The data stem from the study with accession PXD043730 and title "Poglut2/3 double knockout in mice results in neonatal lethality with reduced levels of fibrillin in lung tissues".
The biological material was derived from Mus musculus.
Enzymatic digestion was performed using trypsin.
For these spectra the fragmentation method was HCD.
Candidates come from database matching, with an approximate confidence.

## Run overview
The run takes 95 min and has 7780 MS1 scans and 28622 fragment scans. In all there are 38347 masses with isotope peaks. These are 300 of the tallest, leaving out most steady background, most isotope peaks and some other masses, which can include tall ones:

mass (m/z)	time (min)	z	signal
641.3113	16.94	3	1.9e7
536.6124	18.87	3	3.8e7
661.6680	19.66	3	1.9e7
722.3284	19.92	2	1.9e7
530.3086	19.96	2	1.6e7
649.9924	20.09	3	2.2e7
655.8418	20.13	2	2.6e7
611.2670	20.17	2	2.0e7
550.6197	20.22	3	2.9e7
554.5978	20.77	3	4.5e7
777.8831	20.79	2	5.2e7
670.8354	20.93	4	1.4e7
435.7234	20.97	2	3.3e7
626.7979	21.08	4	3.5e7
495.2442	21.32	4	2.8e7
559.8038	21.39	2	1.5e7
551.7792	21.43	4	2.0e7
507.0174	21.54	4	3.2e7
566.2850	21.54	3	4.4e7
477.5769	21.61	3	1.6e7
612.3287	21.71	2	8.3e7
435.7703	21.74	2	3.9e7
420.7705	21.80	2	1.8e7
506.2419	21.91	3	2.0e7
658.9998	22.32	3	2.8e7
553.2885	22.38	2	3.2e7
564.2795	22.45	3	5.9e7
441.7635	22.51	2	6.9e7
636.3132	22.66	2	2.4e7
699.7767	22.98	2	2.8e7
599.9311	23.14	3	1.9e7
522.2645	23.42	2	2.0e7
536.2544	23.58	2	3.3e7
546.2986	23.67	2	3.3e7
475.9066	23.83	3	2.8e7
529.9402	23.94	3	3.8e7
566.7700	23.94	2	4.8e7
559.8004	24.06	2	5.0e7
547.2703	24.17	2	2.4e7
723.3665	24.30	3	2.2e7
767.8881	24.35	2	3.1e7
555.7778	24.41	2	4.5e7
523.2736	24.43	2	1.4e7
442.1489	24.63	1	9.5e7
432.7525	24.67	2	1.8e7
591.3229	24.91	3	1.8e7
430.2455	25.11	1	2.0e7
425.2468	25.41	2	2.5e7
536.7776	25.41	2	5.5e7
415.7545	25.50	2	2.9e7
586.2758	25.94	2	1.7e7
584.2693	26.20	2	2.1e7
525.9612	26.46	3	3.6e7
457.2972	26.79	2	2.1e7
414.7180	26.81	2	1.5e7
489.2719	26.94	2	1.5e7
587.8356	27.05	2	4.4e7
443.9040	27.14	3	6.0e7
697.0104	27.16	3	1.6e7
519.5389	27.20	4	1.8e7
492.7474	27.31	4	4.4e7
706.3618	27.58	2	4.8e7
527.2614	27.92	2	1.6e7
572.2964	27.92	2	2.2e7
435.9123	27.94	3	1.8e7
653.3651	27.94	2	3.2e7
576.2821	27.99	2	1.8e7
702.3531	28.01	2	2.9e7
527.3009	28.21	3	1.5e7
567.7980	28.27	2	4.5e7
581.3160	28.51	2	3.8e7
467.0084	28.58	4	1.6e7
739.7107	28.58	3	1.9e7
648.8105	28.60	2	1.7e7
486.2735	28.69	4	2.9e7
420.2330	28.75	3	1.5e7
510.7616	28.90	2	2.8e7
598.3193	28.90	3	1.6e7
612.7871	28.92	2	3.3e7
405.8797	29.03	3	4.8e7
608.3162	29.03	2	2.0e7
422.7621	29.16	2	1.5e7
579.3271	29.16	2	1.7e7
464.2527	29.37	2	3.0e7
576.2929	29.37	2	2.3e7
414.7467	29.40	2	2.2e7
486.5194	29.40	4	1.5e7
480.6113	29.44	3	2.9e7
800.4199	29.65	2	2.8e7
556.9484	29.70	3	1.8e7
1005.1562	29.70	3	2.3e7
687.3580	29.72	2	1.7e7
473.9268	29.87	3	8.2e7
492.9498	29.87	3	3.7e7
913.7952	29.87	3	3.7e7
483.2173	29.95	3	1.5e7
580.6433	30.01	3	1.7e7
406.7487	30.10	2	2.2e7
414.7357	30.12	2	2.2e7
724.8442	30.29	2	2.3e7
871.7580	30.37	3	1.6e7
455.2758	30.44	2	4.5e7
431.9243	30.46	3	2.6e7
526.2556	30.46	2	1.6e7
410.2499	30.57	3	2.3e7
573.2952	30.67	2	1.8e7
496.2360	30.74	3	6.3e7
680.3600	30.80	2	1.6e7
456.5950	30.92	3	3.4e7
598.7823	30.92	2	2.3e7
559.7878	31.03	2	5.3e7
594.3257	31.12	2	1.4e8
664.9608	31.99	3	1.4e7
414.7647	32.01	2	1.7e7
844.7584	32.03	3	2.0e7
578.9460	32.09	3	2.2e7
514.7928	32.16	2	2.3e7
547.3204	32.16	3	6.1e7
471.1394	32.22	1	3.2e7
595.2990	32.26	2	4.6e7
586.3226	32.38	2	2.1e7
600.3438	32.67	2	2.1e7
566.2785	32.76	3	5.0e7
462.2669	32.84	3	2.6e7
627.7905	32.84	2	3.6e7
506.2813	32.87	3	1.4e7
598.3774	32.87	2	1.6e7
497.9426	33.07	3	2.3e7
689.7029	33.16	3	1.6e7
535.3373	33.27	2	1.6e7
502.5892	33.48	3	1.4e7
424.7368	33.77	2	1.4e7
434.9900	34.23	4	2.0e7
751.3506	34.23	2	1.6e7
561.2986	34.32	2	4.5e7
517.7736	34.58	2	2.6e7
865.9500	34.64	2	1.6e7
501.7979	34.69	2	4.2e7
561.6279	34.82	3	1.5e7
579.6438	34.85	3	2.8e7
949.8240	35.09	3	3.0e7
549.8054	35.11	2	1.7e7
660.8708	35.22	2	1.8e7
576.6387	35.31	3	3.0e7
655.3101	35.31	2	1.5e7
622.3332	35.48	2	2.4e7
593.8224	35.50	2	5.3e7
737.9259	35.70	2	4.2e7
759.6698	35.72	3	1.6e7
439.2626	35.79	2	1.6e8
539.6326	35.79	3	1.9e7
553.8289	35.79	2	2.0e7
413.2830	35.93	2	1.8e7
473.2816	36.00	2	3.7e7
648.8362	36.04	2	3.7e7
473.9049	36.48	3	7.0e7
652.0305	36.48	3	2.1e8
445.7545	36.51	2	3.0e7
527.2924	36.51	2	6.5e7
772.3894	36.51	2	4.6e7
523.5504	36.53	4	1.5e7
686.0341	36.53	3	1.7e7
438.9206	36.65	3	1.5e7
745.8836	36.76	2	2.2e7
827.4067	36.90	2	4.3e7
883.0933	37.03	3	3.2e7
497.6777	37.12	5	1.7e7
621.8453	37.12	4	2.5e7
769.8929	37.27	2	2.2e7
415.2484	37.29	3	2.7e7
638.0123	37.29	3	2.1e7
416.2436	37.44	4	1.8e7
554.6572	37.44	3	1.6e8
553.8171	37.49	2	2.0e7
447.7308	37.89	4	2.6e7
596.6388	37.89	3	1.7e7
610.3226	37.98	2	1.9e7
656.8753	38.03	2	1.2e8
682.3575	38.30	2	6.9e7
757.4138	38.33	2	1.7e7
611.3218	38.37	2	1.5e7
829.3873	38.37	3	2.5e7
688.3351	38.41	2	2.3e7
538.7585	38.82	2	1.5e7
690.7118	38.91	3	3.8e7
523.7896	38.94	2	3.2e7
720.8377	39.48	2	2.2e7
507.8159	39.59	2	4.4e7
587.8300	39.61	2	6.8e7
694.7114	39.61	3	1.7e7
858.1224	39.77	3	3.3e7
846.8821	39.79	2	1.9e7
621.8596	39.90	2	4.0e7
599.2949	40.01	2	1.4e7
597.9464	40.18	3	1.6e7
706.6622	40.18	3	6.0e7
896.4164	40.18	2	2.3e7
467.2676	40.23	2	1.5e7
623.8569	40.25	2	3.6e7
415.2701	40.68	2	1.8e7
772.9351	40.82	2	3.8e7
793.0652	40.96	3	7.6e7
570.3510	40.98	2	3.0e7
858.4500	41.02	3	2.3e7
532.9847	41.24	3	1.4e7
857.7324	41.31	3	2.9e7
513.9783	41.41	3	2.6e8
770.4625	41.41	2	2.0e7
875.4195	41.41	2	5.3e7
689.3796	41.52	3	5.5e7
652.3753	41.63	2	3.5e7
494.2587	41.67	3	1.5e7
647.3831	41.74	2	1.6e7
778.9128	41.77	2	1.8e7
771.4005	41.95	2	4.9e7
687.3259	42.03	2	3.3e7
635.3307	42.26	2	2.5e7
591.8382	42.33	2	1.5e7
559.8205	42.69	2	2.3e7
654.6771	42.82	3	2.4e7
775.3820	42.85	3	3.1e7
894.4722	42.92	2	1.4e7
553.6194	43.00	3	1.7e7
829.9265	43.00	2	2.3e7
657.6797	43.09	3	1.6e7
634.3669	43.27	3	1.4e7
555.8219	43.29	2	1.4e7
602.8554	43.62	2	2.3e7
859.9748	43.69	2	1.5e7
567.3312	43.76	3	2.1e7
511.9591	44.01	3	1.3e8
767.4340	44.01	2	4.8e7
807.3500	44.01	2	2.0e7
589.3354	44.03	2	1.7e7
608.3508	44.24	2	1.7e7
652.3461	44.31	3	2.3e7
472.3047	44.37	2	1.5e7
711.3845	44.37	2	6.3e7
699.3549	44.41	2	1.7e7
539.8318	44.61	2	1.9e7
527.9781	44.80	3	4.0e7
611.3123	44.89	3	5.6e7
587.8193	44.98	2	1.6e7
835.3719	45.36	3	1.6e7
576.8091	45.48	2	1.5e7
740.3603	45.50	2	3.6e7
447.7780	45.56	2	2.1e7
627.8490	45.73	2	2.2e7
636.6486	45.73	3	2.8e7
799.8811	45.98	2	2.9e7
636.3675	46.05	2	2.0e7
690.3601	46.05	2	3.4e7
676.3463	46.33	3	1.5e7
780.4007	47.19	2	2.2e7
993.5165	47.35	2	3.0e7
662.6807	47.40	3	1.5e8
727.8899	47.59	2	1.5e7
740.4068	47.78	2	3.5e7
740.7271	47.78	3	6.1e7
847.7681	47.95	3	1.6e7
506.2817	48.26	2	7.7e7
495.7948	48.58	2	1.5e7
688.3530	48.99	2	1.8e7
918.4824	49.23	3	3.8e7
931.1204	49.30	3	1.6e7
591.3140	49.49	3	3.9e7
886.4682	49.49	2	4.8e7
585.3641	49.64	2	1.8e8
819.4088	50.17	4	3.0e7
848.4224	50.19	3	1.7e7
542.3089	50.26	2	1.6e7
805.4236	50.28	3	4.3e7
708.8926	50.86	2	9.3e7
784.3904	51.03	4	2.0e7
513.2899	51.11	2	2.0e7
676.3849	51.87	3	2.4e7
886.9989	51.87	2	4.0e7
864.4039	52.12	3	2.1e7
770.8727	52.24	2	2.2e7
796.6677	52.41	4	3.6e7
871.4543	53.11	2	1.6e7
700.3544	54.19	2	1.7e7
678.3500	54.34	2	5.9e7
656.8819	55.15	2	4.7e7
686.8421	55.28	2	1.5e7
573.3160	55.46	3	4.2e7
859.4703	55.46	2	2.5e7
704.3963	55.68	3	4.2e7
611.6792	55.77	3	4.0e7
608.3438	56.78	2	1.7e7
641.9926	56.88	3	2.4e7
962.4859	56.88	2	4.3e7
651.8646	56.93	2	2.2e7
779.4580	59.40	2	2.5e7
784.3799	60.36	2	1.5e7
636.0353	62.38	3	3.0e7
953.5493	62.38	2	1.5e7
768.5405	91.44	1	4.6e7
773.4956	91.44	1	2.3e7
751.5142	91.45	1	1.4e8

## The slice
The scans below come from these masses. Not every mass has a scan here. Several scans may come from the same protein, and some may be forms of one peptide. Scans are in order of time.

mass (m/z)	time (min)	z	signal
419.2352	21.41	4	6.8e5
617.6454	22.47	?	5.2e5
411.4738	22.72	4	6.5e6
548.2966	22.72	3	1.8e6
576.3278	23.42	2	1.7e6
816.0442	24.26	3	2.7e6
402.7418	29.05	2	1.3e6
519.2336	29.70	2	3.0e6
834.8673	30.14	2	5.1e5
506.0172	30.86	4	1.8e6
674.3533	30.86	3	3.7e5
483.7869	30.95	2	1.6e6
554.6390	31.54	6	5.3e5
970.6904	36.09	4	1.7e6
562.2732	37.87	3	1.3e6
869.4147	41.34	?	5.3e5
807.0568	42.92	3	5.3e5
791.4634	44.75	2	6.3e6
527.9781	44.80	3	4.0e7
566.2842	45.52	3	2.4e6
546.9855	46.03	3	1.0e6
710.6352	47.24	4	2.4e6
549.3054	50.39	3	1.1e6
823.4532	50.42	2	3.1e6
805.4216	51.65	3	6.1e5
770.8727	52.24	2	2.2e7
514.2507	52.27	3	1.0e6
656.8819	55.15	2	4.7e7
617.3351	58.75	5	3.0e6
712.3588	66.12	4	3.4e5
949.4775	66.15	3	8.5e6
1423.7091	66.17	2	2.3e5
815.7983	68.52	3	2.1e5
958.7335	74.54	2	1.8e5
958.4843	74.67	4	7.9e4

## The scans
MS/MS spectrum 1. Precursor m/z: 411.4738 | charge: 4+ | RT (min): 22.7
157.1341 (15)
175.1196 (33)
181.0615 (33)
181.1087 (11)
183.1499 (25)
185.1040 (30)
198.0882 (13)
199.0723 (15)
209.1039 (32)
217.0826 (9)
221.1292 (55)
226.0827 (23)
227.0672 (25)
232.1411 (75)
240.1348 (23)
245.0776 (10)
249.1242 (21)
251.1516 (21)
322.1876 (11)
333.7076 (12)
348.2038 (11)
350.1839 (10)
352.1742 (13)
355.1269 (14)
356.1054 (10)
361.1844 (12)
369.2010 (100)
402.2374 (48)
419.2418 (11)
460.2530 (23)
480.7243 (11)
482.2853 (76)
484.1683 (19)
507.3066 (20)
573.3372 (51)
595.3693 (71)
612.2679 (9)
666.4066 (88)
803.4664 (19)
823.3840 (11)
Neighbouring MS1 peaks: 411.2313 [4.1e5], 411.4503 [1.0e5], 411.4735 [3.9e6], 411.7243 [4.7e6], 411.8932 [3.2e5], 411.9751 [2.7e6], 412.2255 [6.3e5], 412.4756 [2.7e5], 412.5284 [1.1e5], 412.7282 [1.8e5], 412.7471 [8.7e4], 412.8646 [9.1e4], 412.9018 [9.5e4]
Top hit: QDEEKPLHALLHGR
Match probability: 99%
Close rivals: -
Protein: Insulin-like growth factor-binding protein 5 (Igfbp5, Q07079)
Ions assigned:
y1	175.1196
y2	232.1411
y3	369.2010
y3++	185.1040
y4	482.2853
y5	595.3693
y6	666.4066
y6++	333.7076
y7	803.4664
y7++	402.2374
y9++	507.3066
y3-NH3	352.1742
b2-H2O	226.0827
b2-NH3	227.0672
b3-H2O	355.1269
b4-H2O	484.1683
b5-H2O	612.2679
b7-NH3	823.3840
b8-NH3++	480.7243
internal HA-CO	181.1087
internal HA	209.1039
internal DE-CO	217.0826
internal DE	245.0776
internal LH	251.1516
internal LHA	322.1876
internal PLH	348.2038
internal PLHA	419.2418

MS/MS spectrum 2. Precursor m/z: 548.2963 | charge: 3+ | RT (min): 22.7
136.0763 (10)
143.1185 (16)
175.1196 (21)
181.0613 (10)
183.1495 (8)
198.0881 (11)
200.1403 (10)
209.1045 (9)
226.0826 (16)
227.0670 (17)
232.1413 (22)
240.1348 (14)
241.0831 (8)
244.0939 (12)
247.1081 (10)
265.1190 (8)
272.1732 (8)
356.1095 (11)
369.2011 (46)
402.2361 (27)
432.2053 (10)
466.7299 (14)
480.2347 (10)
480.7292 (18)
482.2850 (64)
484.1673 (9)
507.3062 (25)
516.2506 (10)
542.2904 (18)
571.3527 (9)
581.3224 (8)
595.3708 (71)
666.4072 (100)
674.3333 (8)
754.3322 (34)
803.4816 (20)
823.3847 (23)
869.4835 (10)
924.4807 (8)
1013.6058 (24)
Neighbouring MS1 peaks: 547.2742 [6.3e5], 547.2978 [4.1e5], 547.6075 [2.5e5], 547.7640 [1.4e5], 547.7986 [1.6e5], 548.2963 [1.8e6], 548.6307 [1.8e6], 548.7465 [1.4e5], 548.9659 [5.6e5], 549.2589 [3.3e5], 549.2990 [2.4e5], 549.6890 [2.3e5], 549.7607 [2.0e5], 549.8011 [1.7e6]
Same neutral mass as scan 1, in a different charge state and at about the same time. Shared peaks include scan 1's y1, y2, y3, y4, y5, y6, y7++ and y9++.
Top hit: QDEEKPLHALLHGR
Match probability: 99%
Close rivals: -
Protein: Insulin-like growth factor-binding protein 5 (Igfbp5, Q07079)
Ions assigned:
y1	175.1196
y2	232.1413
y3	369.2011
y4	482.2850
y5	595.3708
y6	666.4072
y7++	402.2361
y9	1013.6058
y9++	507.3062
y10++	571.3527
b2	244.0939
b2-H2O	226.0826
b2-NH3	227.0670
b3-NH3	356.1095
b4-H2O	484.1673
b7-NH3	823.3847
b8-H2O++	480.2347
b8-NH3++	480.7292
b9-NH3++	516.2506
parent-H2O+++	542.2904
internal HA	209.1045

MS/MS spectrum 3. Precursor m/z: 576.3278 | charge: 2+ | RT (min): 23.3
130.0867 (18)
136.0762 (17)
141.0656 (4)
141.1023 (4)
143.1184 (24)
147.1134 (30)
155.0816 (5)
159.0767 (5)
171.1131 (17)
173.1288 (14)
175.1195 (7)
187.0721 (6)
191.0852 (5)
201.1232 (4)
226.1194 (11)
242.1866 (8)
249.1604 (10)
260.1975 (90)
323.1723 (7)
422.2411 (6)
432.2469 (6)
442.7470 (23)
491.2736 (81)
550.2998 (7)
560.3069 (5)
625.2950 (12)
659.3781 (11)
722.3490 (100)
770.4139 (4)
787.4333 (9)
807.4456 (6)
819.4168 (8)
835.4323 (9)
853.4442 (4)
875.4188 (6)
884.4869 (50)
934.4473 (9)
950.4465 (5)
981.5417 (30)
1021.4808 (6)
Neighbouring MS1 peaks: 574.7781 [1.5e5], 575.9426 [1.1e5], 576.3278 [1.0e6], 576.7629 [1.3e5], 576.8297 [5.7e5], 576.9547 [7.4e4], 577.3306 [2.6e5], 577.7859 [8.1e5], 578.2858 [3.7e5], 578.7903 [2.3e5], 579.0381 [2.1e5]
Top hit: VAPPQVQGDLK
Match probability: 99%
Close rivals: -
Protein: AHNAK nucleoprotein 2 (Ahnak2, A0A7N9VR94)
Ions assigned:
y1	147.1134
y2	260.1975
y4	432.2469
y5	560.3069
y6	659.3781
y7	787.4333
y8	884.4869
y8++	442.7470
y9	981.5417
y9++	491.2736
b2	171.1131
y1-NH3	130.0867
y2-H2O	242.1866
y7-NH3	770.4139
a2	143.1184
internal PQ	226.1194
internal PPQ	323.1723
internal PPQV	422.2411
internal PPQVQ	550.2998
internal PQVQGD	625.2950

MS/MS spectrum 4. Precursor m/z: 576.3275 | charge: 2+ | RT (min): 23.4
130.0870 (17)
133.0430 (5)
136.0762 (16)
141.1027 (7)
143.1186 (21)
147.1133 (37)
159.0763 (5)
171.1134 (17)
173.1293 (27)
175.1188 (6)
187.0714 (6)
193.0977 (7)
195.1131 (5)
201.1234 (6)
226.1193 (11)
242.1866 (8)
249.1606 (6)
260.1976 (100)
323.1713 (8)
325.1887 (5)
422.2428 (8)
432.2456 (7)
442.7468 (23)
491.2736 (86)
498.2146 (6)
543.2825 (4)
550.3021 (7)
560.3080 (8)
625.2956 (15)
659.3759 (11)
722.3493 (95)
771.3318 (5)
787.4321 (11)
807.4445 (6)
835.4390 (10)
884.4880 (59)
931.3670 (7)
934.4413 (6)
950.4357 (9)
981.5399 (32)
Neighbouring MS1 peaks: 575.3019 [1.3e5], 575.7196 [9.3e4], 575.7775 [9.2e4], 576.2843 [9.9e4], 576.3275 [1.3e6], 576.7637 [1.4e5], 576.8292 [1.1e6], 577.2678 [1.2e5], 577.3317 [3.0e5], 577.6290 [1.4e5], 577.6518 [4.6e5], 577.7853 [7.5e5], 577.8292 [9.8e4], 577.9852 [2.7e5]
The same precursor as scan 3 and at about the same time. The peaks in common include that scan's y4, y5, y6, y7, y8, y8++, y9 and y9++.
Top hit: VAPPQVQGDLK
Match probability: 99%
Close rivals: -
Protein: AHNAK nucleoprotein 2 (Ahnak2, A0A7N9VR94)
Ions assigned:
y1	147.1133
y2	260.1976
y4	432.2456
y5	560.3080
y6	659.3759
y7	787.4321
y8	884.4880
y8++	442.7468
y9	981.5399
y9++	491.2736
b2	171.1134
y1-NH3	130.0870
y2-H2O	242.1866
y5-NH3	543.2825
a2	143.1186
internal PP	195.1131
internal PQ	226.1193
internal PPQ	323.1713
internal PQV	325.1887
internal PPQV	422.2428
internal PPQVQ	550.3021
internal PQVQGD	625.2956

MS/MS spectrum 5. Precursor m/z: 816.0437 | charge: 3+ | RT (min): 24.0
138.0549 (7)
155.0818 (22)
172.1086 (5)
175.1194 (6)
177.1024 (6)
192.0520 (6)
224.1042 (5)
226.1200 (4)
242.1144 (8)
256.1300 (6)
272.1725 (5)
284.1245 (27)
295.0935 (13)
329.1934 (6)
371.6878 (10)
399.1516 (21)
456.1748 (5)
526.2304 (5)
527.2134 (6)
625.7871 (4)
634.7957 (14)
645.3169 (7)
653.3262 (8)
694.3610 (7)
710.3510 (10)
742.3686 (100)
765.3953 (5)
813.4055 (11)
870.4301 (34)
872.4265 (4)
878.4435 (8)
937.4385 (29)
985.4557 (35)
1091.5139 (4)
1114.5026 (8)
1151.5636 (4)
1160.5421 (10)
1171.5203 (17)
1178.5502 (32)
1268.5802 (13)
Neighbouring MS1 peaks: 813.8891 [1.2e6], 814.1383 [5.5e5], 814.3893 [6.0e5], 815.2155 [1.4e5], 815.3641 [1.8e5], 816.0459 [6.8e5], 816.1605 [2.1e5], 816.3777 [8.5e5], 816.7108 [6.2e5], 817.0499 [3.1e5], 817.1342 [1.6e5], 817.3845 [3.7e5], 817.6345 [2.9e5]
Top hit: unassigned
Several fragments fit a peptide of similar m/z: GDAGPAGPKGEPGSPGENGAPGQMGPR/3 at m/z 815.72, with y1 175.1194, y2 272.1725, y3 329.1934, y6 645.3169, y7 742.3686, y8 813.4055, y9 870.4301, b11 937.4385, b13 1091.5139, b14 1178.5502

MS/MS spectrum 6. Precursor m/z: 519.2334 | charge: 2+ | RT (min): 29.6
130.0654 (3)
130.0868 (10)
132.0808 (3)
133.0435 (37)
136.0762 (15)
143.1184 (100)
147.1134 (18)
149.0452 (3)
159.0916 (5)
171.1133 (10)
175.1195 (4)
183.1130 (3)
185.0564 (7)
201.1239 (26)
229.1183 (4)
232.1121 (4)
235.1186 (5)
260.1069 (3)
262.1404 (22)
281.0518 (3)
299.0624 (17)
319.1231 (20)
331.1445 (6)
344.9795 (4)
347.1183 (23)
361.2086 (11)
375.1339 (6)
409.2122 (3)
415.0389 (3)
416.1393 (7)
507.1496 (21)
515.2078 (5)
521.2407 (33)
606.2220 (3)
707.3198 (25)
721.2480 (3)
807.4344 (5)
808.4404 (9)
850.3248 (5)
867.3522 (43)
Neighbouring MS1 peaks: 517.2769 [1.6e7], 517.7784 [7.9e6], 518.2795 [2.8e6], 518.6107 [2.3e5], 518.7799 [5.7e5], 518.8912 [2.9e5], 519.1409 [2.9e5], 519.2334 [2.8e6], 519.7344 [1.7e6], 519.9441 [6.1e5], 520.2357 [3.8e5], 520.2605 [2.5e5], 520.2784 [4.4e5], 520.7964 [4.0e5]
Top hit: GIC[+57.0215]WC[+57.0215]VDK
Match probability: 99%
Close rivals: -
Protein: Insulin-like growth factor-binding protein 5 (Igfbp5, Q07079)
Ions assigned:
y1	147.1134
y2	262.1404
y3	361.2086
y4	521.2407
y5	707.3198
y6	867.3522
b2	171.1133
b3	331.1445
y1-NH3	130.0868
y6-NH3	850.3248
a2	143.1184
internal C[+57.0215]V-CO	232.1121
internal C[+57.0215]V	260.1069
internal C[+57.0215]W-CO	319.1231
internal C[+57.0215]W	347.1183
internal C[+57.0215]VD	375.1339
internal C[+57.0215]WC[+57.0215]	507.1496
internal C[+57.0215]WC[+57.0215]V	606.2220
immonium C(cam)	133.0435
immonium W	159.0916

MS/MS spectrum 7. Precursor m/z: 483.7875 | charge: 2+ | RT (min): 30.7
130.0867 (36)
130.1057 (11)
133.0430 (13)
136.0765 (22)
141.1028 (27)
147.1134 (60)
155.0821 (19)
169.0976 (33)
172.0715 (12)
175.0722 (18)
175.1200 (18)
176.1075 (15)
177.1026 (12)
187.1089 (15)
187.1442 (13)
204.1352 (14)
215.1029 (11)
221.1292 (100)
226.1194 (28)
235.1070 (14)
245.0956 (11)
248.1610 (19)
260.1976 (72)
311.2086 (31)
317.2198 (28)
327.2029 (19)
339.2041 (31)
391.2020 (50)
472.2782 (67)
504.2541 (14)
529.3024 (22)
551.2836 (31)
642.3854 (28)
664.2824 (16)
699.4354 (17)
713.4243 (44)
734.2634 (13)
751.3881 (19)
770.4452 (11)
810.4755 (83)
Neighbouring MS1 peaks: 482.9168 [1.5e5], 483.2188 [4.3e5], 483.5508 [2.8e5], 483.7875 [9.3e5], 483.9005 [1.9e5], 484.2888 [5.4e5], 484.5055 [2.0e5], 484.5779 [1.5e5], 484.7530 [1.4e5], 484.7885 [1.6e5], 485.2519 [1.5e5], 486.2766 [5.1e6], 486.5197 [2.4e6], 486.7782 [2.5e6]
Top hit: [+57.0215]-VPAGLPDLK
Match probability: 90%
Close rivals: -
Protein: Biglycan (Bgn, P28653)
Ions assigned:
y1	147.1134
y2	260.1976
y4	472.2782
y6	642.3854
y7	713.4243
y8	810.4755
y1-NH3	130.0867
internal PAG	226.1194
internal PAGL	339.2041
internal PAGLPD	551.2836

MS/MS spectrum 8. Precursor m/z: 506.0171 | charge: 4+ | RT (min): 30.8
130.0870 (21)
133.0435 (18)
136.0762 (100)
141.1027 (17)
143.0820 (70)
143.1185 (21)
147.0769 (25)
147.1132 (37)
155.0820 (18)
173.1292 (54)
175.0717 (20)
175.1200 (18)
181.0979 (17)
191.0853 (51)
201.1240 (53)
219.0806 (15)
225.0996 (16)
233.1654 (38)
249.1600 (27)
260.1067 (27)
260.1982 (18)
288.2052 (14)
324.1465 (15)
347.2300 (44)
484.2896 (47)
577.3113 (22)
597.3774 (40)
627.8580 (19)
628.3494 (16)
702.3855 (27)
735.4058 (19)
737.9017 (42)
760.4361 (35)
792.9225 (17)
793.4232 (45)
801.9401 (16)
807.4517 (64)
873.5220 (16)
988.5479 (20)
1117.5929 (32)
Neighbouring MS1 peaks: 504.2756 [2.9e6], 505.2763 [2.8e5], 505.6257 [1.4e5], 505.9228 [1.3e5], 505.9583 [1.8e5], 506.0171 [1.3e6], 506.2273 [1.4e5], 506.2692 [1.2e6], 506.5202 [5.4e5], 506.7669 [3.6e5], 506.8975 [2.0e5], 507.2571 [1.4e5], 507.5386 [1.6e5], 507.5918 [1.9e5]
Top hit: LSSMQAGTKEDLYLHSLK
Match probability: 99%
Close rivals: -
Protein: Transcobalamin-2 (Tcn2, O88968)
Ions assigned:
y1	147.1132
y2	260.1982
y3	347.2300
y4	484.2896
y5	597.3774
y6	760.4361
y7	873.5220
y8	988.5479
y9	1117.5929
y12++	702.3855
y13++	737.9017
b2	201.1240
y1-NH3	130.0870
y14-H2O++	792.9225
y14-NH3++	793.4232
a2	173.1292
internal SS-CO	147.0769
internal SS	175.0717
internal SM-CO	191.0853
internal SM	219.0806
internal HS	225.0996
internal MQ	260.1067
immonium Y	136.0762

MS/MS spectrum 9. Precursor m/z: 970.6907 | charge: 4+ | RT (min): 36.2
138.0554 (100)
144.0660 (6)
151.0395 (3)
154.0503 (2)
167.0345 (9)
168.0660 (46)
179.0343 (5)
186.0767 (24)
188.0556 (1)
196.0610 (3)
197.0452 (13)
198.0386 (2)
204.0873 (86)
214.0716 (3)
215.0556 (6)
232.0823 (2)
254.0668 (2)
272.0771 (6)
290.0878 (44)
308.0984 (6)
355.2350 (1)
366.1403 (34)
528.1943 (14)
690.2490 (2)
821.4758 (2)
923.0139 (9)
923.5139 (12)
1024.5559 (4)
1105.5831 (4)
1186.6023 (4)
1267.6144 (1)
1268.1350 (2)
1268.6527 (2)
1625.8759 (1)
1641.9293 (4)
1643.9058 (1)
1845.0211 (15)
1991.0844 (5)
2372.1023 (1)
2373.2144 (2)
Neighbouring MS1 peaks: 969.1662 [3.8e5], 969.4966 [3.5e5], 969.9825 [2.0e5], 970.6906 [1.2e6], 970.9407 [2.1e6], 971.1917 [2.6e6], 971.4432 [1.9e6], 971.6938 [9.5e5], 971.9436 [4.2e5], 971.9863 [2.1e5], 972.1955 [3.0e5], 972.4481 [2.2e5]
Top hit: unassigned

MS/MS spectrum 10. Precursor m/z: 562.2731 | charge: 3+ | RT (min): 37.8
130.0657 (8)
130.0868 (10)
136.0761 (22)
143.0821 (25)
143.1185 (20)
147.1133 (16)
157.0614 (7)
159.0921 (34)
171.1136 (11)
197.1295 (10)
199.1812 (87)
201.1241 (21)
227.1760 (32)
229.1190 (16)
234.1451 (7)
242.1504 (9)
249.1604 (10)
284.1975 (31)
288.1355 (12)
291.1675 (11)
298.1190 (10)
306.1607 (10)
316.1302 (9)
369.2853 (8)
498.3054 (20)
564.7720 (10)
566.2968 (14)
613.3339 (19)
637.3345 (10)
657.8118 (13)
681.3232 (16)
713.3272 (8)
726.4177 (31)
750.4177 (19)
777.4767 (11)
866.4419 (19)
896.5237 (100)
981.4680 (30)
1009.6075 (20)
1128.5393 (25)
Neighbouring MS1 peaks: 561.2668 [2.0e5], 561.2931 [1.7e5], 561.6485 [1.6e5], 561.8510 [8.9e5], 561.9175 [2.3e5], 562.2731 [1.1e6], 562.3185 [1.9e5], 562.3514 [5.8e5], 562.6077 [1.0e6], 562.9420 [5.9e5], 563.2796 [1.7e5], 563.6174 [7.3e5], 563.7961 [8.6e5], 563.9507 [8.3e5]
Top hit: AAVEWFDGKDFQGSK
Match probability: 99%
Close rivals: -
Protein: RNA-binding protein EWS (Ewsr1, Q61545)
Ions assigned:
y1	147.1133
y2	234.1451
y3	291.1675
y5	566.2968
y6	681.3232
y8	866.4419
y9	981.4680
y10	1128.5393
y10++	564.7720
y11++	657.8118
b2	143.0821
b3	242.1504
y1-NH3	130.0868
y12-H2O++	713.3272
immonium W	159.0921

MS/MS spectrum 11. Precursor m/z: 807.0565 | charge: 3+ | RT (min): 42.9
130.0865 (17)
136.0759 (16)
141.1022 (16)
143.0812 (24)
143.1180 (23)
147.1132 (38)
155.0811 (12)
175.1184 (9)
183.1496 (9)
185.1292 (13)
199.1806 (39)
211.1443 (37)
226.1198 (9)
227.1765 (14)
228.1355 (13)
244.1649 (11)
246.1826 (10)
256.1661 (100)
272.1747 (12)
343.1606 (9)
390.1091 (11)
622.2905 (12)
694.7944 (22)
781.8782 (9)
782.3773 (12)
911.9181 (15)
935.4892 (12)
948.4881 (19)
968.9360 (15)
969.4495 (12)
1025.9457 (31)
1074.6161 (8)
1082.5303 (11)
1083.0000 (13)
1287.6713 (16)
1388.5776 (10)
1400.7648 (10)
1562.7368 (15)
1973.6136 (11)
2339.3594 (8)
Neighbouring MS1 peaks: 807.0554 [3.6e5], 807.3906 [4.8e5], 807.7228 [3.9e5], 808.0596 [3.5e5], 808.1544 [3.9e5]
Top hit: AALLNDC[+57.0215]VC[+57.0215]DGLERPIC[+57.0215]ESVK
Match probability: 90%
Close rivals: -
Protein: Growth arrest-specific protein 1 (Gas1, Q01721)
Ions assigned:
y1	147.1132
y2	246.1826
y5	622.2905
y11	1287.6713
y13	1562.7368
y13++	781.8782
y16++	968.9360
y17++	1025.9457
b2	143.0812
b3	256.1661
y1-NH3	130.0865
internal PI-CO	183.1496
internal AL	185.1292
internal LL-CO	199.1806
internal PI	211.1443
internal LL	227.1765
internal LN	228.1355
internal LND	343.1606
internal NDC[+57.0215]	390.1091
y13++ 13C	782.3773

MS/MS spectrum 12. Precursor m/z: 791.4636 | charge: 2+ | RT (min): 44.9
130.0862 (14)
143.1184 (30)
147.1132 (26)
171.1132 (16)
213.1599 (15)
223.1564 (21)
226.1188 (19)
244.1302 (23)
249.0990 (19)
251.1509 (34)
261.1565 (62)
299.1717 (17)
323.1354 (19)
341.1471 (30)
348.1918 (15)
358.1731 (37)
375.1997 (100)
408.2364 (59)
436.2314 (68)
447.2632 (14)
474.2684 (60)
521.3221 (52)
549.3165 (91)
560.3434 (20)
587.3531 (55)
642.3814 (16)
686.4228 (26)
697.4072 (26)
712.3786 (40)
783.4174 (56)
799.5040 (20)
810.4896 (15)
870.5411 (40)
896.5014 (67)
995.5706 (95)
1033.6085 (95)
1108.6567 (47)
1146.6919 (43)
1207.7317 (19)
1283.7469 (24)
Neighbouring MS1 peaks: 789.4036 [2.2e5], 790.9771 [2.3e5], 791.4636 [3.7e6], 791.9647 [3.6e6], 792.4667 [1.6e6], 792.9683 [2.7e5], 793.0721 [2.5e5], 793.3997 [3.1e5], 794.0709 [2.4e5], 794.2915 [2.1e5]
Top hit: GLQHLYALVLVNNK
Match probability: 99%
Close rivals: -
Protein: Biglycan (Bgn, P28653)
Ions assigned:
y1	147.1132
y2	261.1565
y3	375.1997
y4	474.2684
y5	587.3531
y6	686.4228
y7	799.5040
y8	870.5411
y9	1033.6085
y10	1146.6919
y11	1283.7469
y11++	642.3814
b2	171.1132
b3	299.1717
b4	436.2314
b5	549.3165
b6	712.3786
b7	783.4174
b8	896.5014
b9	995.5706
b10	1108.6567
b11	1207.7317
y1-NH3	130.0862
y2-NH3	244.1302
y3-NH3	358.1731
a2	143.1184
a4	408.2364
a5	521.3221
internal LV	213.1599
internal HL-CO	223.1564
internal HL	251.1509
internal LYA	348.1918
internal YALV	447.2632

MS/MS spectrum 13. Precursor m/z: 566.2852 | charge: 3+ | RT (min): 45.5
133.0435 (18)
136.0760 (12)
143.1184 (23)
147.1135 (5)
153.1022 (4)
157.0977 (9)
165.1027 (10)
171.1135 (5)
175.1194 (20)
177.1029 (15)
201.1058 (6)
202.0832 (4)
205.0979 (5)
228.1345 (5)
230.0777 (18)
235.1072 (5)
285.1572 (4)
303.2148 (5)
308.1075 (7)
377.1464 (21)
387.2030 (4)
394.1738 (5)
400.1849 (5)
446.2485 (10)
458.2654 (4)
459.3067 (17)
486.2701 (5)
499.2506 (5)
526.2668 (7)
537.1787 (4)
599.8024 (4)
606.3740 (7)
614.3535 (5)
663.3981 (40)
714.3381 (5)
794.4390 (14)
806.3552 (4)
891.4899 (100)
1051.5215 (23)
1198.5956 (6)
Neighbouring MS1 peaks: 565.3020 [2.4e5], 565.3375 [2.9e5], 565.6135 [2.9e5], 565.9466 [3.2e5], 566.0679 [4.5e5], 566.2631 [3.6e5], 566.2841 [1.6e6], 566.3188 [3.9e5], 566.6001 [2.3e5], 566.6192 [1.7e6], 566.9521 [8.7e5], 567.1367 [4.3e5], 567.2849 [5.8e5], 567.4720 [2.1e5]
Top hit: VGINDFC[+57.0215]PMGFGVKR
Match probability: 99%
Close rivals: -
Protein: Biglycan (Bgn, P28653)
Ions assigned:
y1	175.1194
y2	303.2148
y4	459.3067
y5	606.3740
y6	663.3981
y7	794.4390
y8	891.4899
y8++	446.2485
y9	1051.5215
y9++	526.2668
y10	1198.5956
y10++	599.8024
y12++	714.3381
b2	157.0977
b5	499.2506
b7	806.3552
internal GI-CO	143.1184
internal GI	171.1135
internal GF-CO	177.1029
internal ND-CO	202.0832
internal GF	205.0979
internal IN	228.1345
internal ND	230.0777
internal GIN	285.1572
internal FC[+57.0215]	308.1075
internal NDF	377.1464
internal GIND	400.1849
internal NDFC[+57.0215]	537.1787
immonium C(cam)	133.0435

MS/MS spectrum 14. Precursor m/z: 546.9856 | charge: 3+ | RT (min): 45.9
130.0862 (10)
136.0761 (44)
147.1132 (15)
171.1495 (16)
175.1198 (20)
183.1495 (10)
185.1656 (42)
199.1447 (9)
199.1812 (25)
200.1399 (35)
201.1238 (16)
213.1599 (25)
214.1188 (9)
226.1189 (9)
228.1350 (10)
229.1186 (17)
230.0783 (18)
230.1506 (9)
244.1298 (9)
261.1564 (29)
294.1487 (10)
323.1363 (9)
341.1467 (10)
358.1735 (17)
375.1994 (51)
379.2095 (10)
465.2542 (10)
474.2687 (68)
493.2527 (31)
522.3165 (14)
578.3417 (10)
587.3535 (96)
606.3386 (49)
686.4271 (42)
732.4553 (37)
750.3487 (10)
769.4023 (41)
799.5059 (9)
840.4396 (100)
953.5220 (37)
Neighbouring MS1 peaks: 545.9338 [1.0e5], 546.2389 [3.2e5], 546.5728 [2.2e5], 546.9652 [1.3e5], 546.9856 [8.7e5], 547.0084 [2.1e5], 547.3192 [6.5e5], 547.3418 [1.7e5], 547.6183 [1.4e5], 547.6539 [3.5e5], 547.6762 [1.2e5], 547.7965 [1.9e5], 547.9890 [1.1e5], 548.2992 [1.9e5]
Relative to scan 12, this peptide measures about 57.02 Da heavier. The peaks in common include that scan's y1, y2, y3, y4, y5, y6 and y7. Moved by the same mass: that scan's b2 to 228.1350, b4 to 493.2527, b5 to 606.3386, b6 to 769.4023, b7 to 840.4396.
Top hit: [+57.0215]-GLQHLYALVLVNNK
Match probability: 70%
Close rivals: anything else (confidence 30%)
Protein: Biglycan (Bgn, P28653), if the peptide is right
Ions assigned:
y1	147.1132
y2	261.1564
y3	375.1994
y4	474.2687
y5	587.3535
y6	686.4271
y7	799.5059
b2	228.1350
b4	493.2527
b5	606.3386
b6	769.4023
b7	840.4396
b8	953.5220
y1-NH3	130.0862
y2-NH3	244.1298
y3-NH3	358.1735
a2	200.1399
a5	578.3417
internal LV-CO	185.1656
internal LV	213.1599
internal VN	214.1188
internal LQH	379.2095
immonium Y	136.0761

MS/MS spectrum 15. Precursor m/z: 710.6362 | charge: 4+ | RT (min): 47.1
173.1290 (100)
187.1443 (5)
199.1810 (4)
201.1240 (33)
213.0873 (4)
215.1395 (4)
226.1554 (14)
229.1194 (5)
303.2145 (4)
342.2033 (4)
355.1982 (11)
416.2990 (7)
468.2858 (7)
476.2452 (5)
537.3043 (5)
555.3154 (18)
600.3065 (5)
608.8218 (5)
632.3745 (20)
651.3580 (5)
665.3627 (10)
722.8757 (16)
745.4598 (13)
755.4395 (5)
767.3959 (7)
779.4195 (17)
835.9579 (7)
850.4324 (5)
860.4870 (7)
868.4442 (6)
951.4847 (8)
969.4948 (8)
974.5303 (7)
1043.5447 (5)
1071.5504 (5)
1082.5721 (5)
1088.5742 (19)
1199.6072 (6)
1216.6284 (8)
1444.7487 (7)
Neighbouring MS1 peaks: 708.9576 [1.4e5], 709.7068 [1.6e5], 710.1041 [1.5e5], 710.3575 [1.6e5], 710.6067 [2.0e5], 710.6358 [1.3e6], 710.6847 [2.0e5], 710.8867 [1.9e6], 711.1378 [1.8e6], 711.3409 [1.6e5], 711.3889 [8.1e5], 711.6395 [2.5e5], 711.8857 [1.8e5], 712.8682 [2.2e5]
Top hit: TVPKEISPDTTLLDLQNNDISELRK
Match probability: 99%
Close rivals: -
Protein: Biglycan (Bgn, P28653)
Ions assigned:
y2	303.2145
y3	416.2990
y5	632.3745
y6	745.4598
y7	860.4870
y8	974.5303
y9	1088.5742
y10	1216.6284
y10++	608.8218
y11++	665.3627
y12	1444.7487
y12++	722.8757
y13++	779.4195
y14++	835.9579
b2	201.1240
b5	555.3154
b7	755.4395
y9-NH3	1071.5504
y10-NH3	1199.6072
y10-NH3++	600.3065
b5-H2O	537.3043
a2	173.1290
internal TL-CO	187.1443
internal PD	213.0873
internal TL	215.1395
internal PK	226.1554
internal LD	229.1194
internal LLD	342.2033
internal PKE	355.1982
internal PKEI	468.2858

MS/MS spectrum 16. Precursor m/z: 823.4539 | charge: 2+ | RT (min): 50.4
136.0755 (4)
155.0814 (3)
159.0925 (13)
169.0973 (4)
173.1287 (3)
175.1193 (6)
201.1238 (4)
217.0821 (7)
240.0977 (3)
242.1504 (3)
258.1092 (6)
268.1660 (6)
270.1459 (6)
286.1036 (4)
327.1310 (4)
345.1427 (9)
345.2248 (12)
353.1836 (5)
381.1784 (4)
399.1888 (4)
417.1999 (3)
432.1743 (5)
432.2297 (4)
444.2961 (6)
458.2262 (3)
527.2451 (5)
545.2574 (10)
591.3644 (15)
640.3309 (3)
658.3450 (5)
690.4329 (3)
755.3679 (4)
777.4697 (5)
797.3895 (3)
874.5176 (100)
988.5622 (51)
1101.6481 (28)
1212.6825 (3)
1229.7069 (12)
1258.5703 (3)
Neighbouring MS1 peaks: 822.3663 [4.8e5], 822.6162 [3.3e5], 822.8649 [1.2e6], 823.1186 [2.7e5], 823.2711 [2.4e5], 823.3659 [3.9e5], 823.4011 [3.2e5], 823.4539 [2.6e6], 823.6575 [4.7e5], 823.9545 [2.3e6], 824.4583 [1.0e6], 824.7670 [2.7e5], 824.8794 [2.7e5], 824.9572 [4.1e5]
Top hit: LSSEQLNPSVFVGLR
Match probability: 99%
Close rivals: -
Protein: Transcobalamin-2 (Tcn2, O88968)
Ions assigned:
y1	175.1193
y3	345.2248
y4	444.2961
y5	591.3644
y6	690.4329
y7	777.4697
y8	874.5176
y9	988.5622
y10	1101.6481
y11	1229.7069
b2	201.1238
b4	417.1999
b5	545.2574
b6	658.3450
y11-NH3	1212.6825
b3-H2O	270.1459
b4-H2O	399.1888
b5-H2O	527.2451
b6-H2O	640.3309
b7-NH3	755.3679
a2	173.1287
internal SE	217.0821
internal EQ-H2O	240.0977
internal QL	242.1504
internal EQ	258.1092
internal SEQ-H2O	327.1310
internal SEQ	345.1427
internal SSEQ	432.1743
internal SEQL	458.2262

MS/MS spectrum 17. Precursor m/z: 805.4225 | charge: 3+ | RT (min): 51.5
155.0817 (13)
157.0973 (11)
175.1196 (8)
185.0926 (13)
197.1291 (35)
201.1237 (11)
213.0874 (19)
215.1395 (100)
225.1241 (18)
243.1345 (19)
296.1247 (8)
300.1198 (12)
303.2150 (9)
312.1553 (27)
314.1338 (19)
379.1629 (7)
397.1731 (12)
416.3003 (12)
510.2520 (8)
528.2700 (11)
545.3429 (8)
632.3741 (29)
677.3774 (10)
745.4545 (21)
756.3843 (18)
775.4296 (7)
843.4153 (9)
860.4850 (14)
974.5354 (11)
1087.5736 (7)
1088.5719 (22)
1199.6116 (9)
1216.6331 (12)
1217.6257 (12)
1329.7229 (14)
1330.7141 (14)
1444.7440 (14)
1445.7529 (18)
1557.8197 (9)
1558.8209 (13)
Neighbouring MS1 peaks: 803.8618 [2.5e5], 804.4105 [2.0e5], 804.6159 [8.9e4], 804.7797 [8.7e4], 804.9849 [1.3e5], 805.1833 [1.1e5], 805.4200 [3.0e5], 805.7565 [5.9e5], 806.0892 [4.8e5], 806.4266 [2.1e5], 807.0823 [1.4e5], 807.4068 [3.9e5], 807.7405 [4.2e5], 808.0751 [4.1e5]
Compared with scan 15, the neutral mass is about 425.27 Da lighter. The peaks in common include that scan's y3, y5, y6, y7, y8, y9, y10 and y12.
Top hit: EISPDTTLLDLQNNDISELRK
Match probability: 99%
Close rivals: -
Protein: Biglycan (Bgn, P28653)
Ions assigned:
y2	303.2150
y3	416.3003
y4	545.3429
y5	632.3741
y6	745.4545
y7	860.4850
y8	974.5354
y9	1088.5719
y10	1216.6331
y11	1329.7229
y12	1444.7440
y13	1557.8197
b2	243.1345
y10-NH3	1199.6116
b2-H2O	225.1241
b3-H2O	312.1553
a2	215.1395
internal SP-CO	157.0973
internal SP	185.0926
internal IS	201.1237
internal PD	213.0874
internal PDT-H2O	296.1247
internal SPD	300.1198
internal PDT	314.1338
internal PDTTL	528.2700
y10 13C	1217.6257
y12 13C	1445.7529
y13 13C	1558.8209

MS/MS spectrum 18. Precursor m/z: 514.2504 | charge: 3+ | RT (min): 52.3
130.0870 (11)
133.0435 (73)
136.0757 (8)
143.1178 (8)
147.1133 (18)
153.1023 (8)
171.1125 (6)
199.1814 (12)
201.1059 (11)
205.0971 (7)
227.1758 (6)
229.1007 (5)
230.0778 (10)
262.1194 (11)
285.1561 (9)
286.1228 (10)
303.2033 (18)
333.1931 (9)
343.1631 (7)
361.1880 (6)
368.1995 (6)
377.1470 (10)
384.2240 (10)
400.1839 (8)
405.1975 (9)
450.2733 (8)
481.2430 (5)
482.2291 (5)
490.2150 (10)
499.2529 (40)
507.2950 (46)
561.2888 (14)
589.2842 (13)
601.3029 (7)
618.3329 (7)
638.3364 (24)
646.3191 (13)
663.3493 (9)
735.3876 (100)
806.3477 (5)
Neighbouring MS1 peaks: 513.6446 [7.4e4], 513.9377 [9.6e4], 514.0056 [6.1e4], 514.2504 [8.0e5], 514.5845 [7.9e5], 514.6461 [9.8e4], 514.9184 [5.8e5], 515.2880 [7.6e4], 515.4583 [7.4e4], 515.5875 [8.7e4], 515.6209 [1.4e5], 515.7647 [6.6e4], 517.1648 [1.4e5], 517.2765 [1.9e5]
Compared with scan 13, this peptide measures about 156.10 Da lighter. Shared peaks include scan 13's b5 and b7. Moved by the same mass: scan 13's y2 to 147.1133 (y1 here), y4 to 303.2033 (y3 here), y5 to 450.2733 (y4 here), y6 to 507.2950 (y5 here), y7 to 638.3364 (y6 here).
Top hit: VGINDFC[+57.0215]PMGFGVK
Match probability: 99%
Close rivals: -
Protein: Biglycan (Bgn, P28653)
Ions assigned:
y1	147.1133
y3	303.2033
y4	450.2733
y5	507.2950
y6	638.3364
y7	735.3876
y7++	368.1995
b4	384.2240
b5	499.2529
b6	646.3191
b7	806.3477
y1-NH3	130.0870
b5-H2O	481.2430
b5-NH3	482.2291
internal GI-CO	143.1178
internal GI	171.1125
internal PM-CO	201.1059
internal GF	205.0971
internal PM	229.1007
internal ND	230.0778
internal GFG	262.1194
internal GIN	285.1561
internal PMG	286.1228
internal IND	343.1631
internal GFGV	361.1880
internal NDF	377.1470
internal GIND	400.1839
internal PMGFG	490.2150
internal PMGFGV	589.2842
immonium C(cam)	133.0435

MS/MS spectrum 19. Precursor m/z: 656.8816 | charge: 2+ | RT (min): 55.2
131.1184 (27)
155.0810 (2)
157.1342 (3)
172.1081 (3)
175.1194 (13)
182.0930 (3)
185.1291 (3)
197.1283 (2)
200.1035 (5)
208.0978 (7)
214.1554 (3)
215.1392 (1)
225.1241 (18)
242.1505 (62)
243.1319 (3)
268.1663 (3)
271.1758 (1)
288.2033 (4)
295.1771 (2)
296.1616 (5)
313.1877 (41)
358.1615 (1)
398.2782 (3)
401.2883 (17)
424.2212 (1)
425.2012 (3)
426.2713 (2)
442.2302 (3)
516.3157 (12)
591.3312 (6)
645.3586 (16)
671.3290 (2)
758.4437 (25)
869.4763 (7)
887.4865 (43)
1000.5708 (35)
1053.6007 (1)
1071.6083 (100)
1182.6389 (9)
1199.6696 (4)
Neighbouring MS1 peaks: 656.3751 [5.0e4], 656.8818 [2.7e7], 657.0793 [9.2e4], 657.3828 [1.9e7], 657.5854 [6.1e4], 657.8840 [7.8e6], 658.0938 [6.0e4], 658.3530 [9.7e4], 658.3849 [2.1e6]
Top hit: IQAIELEDLLR
Match probability: 99%
Close rivals: -
Protein: Biglycan (Bgn, P28653)
Ions assigned:
y1	175.1194
y2	288.2033
y3	401.2883
y4	516.3157
y5	645.3586
y6	758.4437
y7	887.4865
y8	1000.5708
y9	1071.6083
y10	1199.6696
b2	242.1505
b3	313.1877
b4	426.2713
y2-NH3	271.1758
y7-H2O	869.4763
y9-H2O	1053.6007
y10-NH3	1182.6389
y10-H2O++	591.3312
b2-NH3	225.1241
b3-H2O	295.1771
b3-NH3	296.1616
a2	214.1554
a4	398.2782
internal AI-CO	157.1342
internal QA-CO	172.1081
internal AI	185.1291
internal QA	200.1035
internal LED	358.1615
internal QAIE	442.2302

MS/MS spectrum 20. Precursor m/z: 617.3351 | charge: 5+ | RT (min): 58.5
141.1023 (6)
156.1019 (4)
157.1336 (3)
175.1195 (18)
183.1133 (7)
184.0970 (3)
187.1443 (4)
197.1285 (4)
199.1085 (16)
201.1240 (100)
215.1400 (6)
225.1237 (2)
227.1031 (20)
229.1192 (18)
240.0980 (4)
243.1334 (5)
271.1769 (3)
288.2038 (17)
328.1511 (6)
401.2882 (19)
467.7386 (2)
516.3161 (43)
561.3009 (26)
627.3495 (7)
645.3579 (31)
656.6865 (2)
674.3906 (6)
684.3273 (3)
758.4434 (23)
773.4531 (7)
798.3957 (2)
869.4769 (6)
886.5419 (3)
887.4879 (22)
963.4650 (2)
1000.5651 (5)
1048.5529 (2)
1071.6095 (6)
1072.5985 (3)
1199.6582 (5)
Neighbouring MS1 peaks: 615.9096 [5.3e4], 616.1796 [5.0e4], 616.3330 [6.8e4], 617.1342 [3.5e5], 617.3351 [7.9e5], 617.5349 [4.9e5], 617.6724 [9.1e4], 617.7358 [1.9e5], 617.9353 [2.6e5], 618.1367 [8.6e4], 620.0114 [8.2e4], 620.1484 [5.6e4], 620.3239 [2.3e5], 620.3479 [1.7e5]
Top hit: DLPETLNELHLDHNKIQAIELEDLLR as its M+1 isotope
Match probability: 65%
Close rivals: DLPETLDELHLDHNKIQAIELEDLLR (confidence 25%)
Protein: Biglycan (Bgn, P28653), if the peptide is right
Ions assigned for the first candidate:
y1	175.1195
y2	288.2038
y3	401.2882
y4	516.3161
y5	645.3579
y6	758.4434
y7	887.4879
y8	1000.5651
y9	1071.6095
y10	1199.6582
b2	229.1192
y2-NH3	271.1769
y5-H2O	627.3495
y7-H2O	869.4769
a2	201.1240
internal TL-CO	187.1443
internal TL-H2O	197.1285
internal PE-CO	199.1085
internal TL	215.1400
internal EL-H2O	225.1237
internal PE	227.1031
internal EL	243.1334
internal PET	328.1511
internal PETLNE	684.3273

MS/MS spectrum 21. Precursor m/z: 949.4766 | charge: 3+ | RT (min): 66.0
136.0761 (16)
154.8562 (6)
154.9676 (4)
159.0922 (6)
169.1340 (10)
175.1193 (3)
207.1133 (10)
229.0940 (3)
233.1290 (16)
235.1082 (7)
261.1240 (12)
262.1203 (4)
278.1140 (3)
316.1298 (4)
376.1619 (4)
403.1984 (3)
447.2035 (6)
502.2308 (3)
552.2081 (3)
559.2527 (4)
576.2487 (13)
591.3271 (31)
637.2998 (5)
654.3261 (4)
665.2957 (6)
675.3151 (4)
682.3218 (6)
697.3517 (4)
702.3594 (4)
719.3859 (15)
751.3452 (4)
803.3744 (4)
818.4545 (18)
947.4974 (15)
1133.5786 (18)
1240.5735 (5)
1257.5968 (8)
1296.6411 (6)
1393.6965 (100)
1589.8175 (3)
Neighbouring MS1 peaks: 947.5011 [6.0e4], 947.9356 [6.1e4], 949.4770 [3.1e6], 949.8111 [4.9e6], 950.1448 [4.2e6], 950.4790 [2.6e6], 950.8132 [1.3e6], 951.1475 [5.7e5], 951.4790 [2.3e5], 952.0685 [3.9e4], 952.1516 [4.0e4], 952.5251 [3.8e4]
Top hit: AYYNGISLFNNPVPYWEVQPATFR
Match probability: 90%
Close rivals: -
Protein: Biglycan (Bgn, P28653)
Ions assigned:
y1	175.1193
y5	591.3271
y6	719.3859
y7	818.4545
y8	947.4974
y9	1133.5786
y10	1296.6411
y11	1393.6965
y11++	697.3517
y13	1589.8175
b2	235.1082
b6	682.3218
b11	1257.5968
y6-NH3	702.3594
b5-NH3	552.2081
b6-NH3	665.2957
b7-H2O	751.3452
b11-NH3	1240.5735
a2	207.1133
a6	654.3261
internal NN	229.0940
internal PY-CO	233.1290
internal PY	261.1240
internal FN	262.1203
internal YN	278.1140
internal WE	316.1298
internal FNN	376.1619
internal PYW	447.2035
internal PYWE	576.2487
internal PYWEV	675.3151
internal PYWEVQ	803.3744
immonium Y	136.0761
immonium W	159.0922

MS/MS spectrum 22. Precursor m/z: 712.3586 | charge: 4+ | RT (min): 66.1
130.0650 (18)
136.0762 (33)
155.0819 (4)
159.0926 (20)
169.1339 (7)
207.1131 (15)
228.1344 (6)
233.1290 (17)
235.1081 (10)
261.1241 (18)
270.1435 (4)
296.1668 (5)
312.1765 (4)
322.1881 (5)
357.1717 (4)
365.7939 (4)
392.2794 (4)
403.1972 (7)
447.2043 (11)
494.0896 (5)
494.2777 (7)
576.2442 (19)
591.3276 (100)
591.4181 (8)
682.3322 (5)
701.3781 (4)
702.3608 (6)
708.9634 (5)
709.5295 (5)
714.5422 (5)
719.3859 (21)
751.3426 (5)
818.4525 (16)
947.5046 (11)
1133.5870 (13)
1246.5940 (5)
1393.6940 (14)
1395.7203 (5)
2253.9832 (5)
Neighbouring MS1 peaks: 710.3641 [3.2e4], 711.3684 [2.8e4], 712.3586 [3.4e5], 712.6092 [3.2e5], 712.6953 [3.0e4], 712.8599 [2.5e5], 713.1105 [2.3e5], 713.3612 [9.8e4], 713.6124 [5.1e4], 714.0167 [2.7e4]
The same neutral mass as scan 21, at another charge and at about the same time. Shared peaks include that scan's b2, y5, y6, y7, y8, y9 and y11.
Top hit: AYYNGISLFNNPVPYWEVQPATFR
Match probability: 90%
Close rivals: -
Protein: Biglycan (Bgn, P28653)
Ions assigned:
y2	322.1881
y4	494.2777
y5	591.3276
y5++	296.1668
y6	719.3859
y7	818.4525
y8	947.5046
y9	1133.5870
y11	1393.6940
b2	235.1081
y6-H2O	701.3781
y6-NH3	702.3608
b7-H2O	751.3426
a2	207.1131
internal VQ	228.1344
internal PY-CO	233.1290
internal PY	261.1241
internal PAT	270.1435
internal PYW	447.2043
internal PYWE	576.2442
immonium Y	136.0762
immonium W	159.0926

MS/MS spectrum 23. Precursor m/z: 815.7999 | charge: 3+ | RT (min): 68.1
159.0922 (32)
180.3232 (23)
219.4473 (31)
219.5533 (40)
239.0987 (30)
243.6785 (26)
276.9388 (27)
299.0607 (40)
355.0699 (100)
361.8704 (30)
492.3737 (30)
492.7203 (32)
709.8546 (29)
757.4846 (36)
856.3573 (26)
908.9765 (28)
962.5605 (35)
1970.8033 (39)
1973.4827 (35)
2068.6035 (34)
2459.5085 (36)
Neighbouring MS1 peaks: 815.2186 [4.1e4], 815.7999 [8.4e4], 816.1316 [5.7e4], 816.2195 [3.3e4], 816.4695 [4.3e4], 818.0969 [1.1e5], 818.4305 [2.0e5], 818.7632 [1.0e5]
Top hit: none found

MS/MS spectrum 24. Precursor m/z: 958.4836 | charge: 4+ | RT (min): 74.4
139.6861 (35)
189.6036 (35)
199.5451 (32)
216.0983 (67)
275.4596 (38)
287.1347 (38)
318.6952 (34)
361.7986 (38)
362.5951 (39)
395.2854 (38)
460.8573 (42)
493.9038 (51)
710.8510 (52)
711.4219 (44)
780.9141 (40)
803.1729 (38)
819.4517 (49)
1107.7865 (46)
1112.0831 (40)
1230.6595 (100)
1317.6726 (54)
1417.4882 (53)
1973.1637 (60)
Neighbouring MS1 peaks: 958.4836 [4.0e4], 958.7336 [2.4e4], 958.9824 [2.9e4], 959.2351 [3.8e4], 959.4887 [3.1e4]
Top hit: SQAPEGYFGNIYSTPLALQMLMTSPASGVGLGTAC[+57.0215]IK
Match probability: 60%
Close rivals: anything else (confidence 40%)
Protein: Transcobalamin-2 (Tcn2, O88968), if the peptide is right
Ions assigned:
y8	819.4517
y13	1230.6595
y14	1317.6726
b2	216.0983
b3	287.1347

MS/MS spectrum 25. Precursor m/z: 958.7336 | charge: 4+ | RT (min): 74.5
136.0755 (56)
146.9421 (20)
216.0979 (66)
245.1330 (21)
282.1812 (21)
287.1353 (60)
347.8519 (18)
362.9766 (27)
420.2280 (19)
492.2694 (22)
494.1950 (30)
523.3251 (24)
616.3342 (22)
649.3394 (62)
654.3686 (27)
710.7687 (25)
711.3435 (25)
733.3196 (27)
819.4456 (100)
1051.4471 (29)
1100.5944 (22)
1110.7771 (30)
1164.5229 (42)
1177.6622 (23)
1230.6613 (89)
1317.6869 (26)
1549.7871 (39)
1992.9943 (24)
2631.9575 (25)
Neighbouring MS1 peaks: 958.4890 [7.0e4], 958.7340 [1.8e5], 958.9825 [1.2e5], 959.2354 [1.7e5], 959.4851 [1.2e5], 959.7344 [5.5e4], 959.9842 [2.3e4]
Top hit: SQAPEGYFGNIYSTPLALQMLMTSPASGVGLGTAC[+57.0215]IK as its M+1 isotope
Match probability: 90%
Close rivals: -
Protein: Transcobalamin-2 (Tcn2, O88968)
Ions assigned:
y3	420.2280
y6	649.3394
y8	819.4456
y13	1230.6613
y14	1317.6869
y16	1549.7871
b2	216.0979
b3	287.1353
b7	733.3196
b10	1051.4471
b11	1164.5229
internal ML	245.1330
internal PLA	282.1812
internal PLALQ	523.3251
internal PLALQM	654.3686
immonium Y	136.0755

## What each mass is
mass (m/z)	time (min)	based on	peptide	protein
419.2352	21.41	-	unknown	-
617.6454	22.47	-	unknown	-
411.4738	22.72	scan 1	QDEEKPLHALLHGR	Igfbp5
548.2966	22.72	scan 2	QDEEKPLHALLHGR	Igfbp5
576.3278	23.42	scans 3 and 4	VAPPQVQGDLK	Ahnak2
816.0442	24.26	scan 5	unknown	-
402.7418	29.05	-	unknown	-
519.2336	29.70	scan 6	GIC[+57.0215]WC[+57.0215]VDK	Igfbp5
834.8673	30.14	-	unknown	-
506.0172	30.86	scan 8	LSSMQAGTKEDLYLHSLK	Tcn2
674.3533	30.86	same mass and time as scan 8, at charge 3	LSSMQAGTKEDLYLHSLK	Tcn2
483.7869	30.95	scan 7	[+57.0215]-VPAGLPDLK	Bgn
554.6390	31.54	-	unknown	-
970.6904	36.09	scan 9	unknown	-
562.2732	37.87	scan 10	AAVEWFDGKDFQGSK	Ewsr1
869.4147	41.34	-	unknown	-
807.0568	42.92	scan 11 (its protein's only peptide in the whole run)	AALLNDC[+57.0215]VC[+57.0215]DGLERPIC[+57.0215]ESVK	Gas1 (rests on one peptide)
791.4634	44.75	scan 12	GLQHLYALVLVNNK	Bgn
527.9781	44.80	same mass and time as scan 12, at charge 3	GLQHLYALVLVNNK	Bgn
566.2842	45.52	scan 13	VGINDFC[+57.0215]PMGFGVKR	Bgn
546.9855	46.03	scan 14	[+57.0215]-GLQHLYALVLVNNK (uncertain)	Bgn, if the peptide is right
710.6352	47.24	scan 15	TVPKEISPDTTLLDLQNNDISELRK	Bgn
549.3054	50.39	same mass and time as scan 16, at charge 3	LSSEQLNPSVFVGLR	Tcn2
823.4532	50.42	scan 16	LSSEQLNPSVFVGLR	Tcn2
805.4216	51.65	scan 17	EISPDTTLLDLQNNDISELRK	Bgn
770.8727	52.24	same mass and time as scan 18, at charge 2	VGINDFC[+57.0215]PMGFGVK	Bgn
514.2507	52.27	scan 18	VGINDFC[+57.0215]PMGFGVK	Bgn
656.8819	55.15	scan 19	IQAIELEDLLR	Bgn
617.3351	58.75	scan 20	DLPETLNELHLDHNKIQAIELEDLLR as its M+1 isotope (uncertain)	Bgn, if the peptide is right
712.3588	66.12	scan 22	AYYNGISLFNNPVPYWEVQPATFR	Bgn
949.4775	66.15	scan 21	AYYNGISLFNNPVPYWEVQPATFR	Bgn
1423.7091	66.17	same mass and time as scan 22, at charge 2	AYYNGISLFNNPVPYWEVQPATFR	Bgn
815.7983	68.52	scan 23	unknown	-
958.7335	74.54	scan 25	SQAPEGYFGNIYSTPLALQMLMTSPASGVGLGTAC[+57.0215]IK as its M+1 isotope	Tcn2
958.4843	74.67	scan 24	SQAPEGYFGNIYSTPLALQMLMTSPASGVGLGTAC[+57.0215]IK (uncertain)	Tcn2, if the peptide is right

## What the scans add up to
- Scans 1, 2 and 6: 2 peptides of Insulin-like growth factor-binding protein 5 (Igfbp5, Q07079). These scans cover residues 83-96 and 238-245 of its 271 residues.
- Scans 7, 12, 13, 15, 17, 18, 19, 21 and 22: 8 peptides of Biglycan (Bgn, P28653). These scans cover residues 84-108, 113-126, 242-252, 293-301 and 316-354 of its 369 residues. Scans 14 and 20 may belong here too.
- Scans 8, 16 and 25: 3 peptides of Transcobalamin-2 (Tcn2, O88968). These scans cover residues 45-77 and 236-272 of its 430 residues. Scan 24 may belong here too.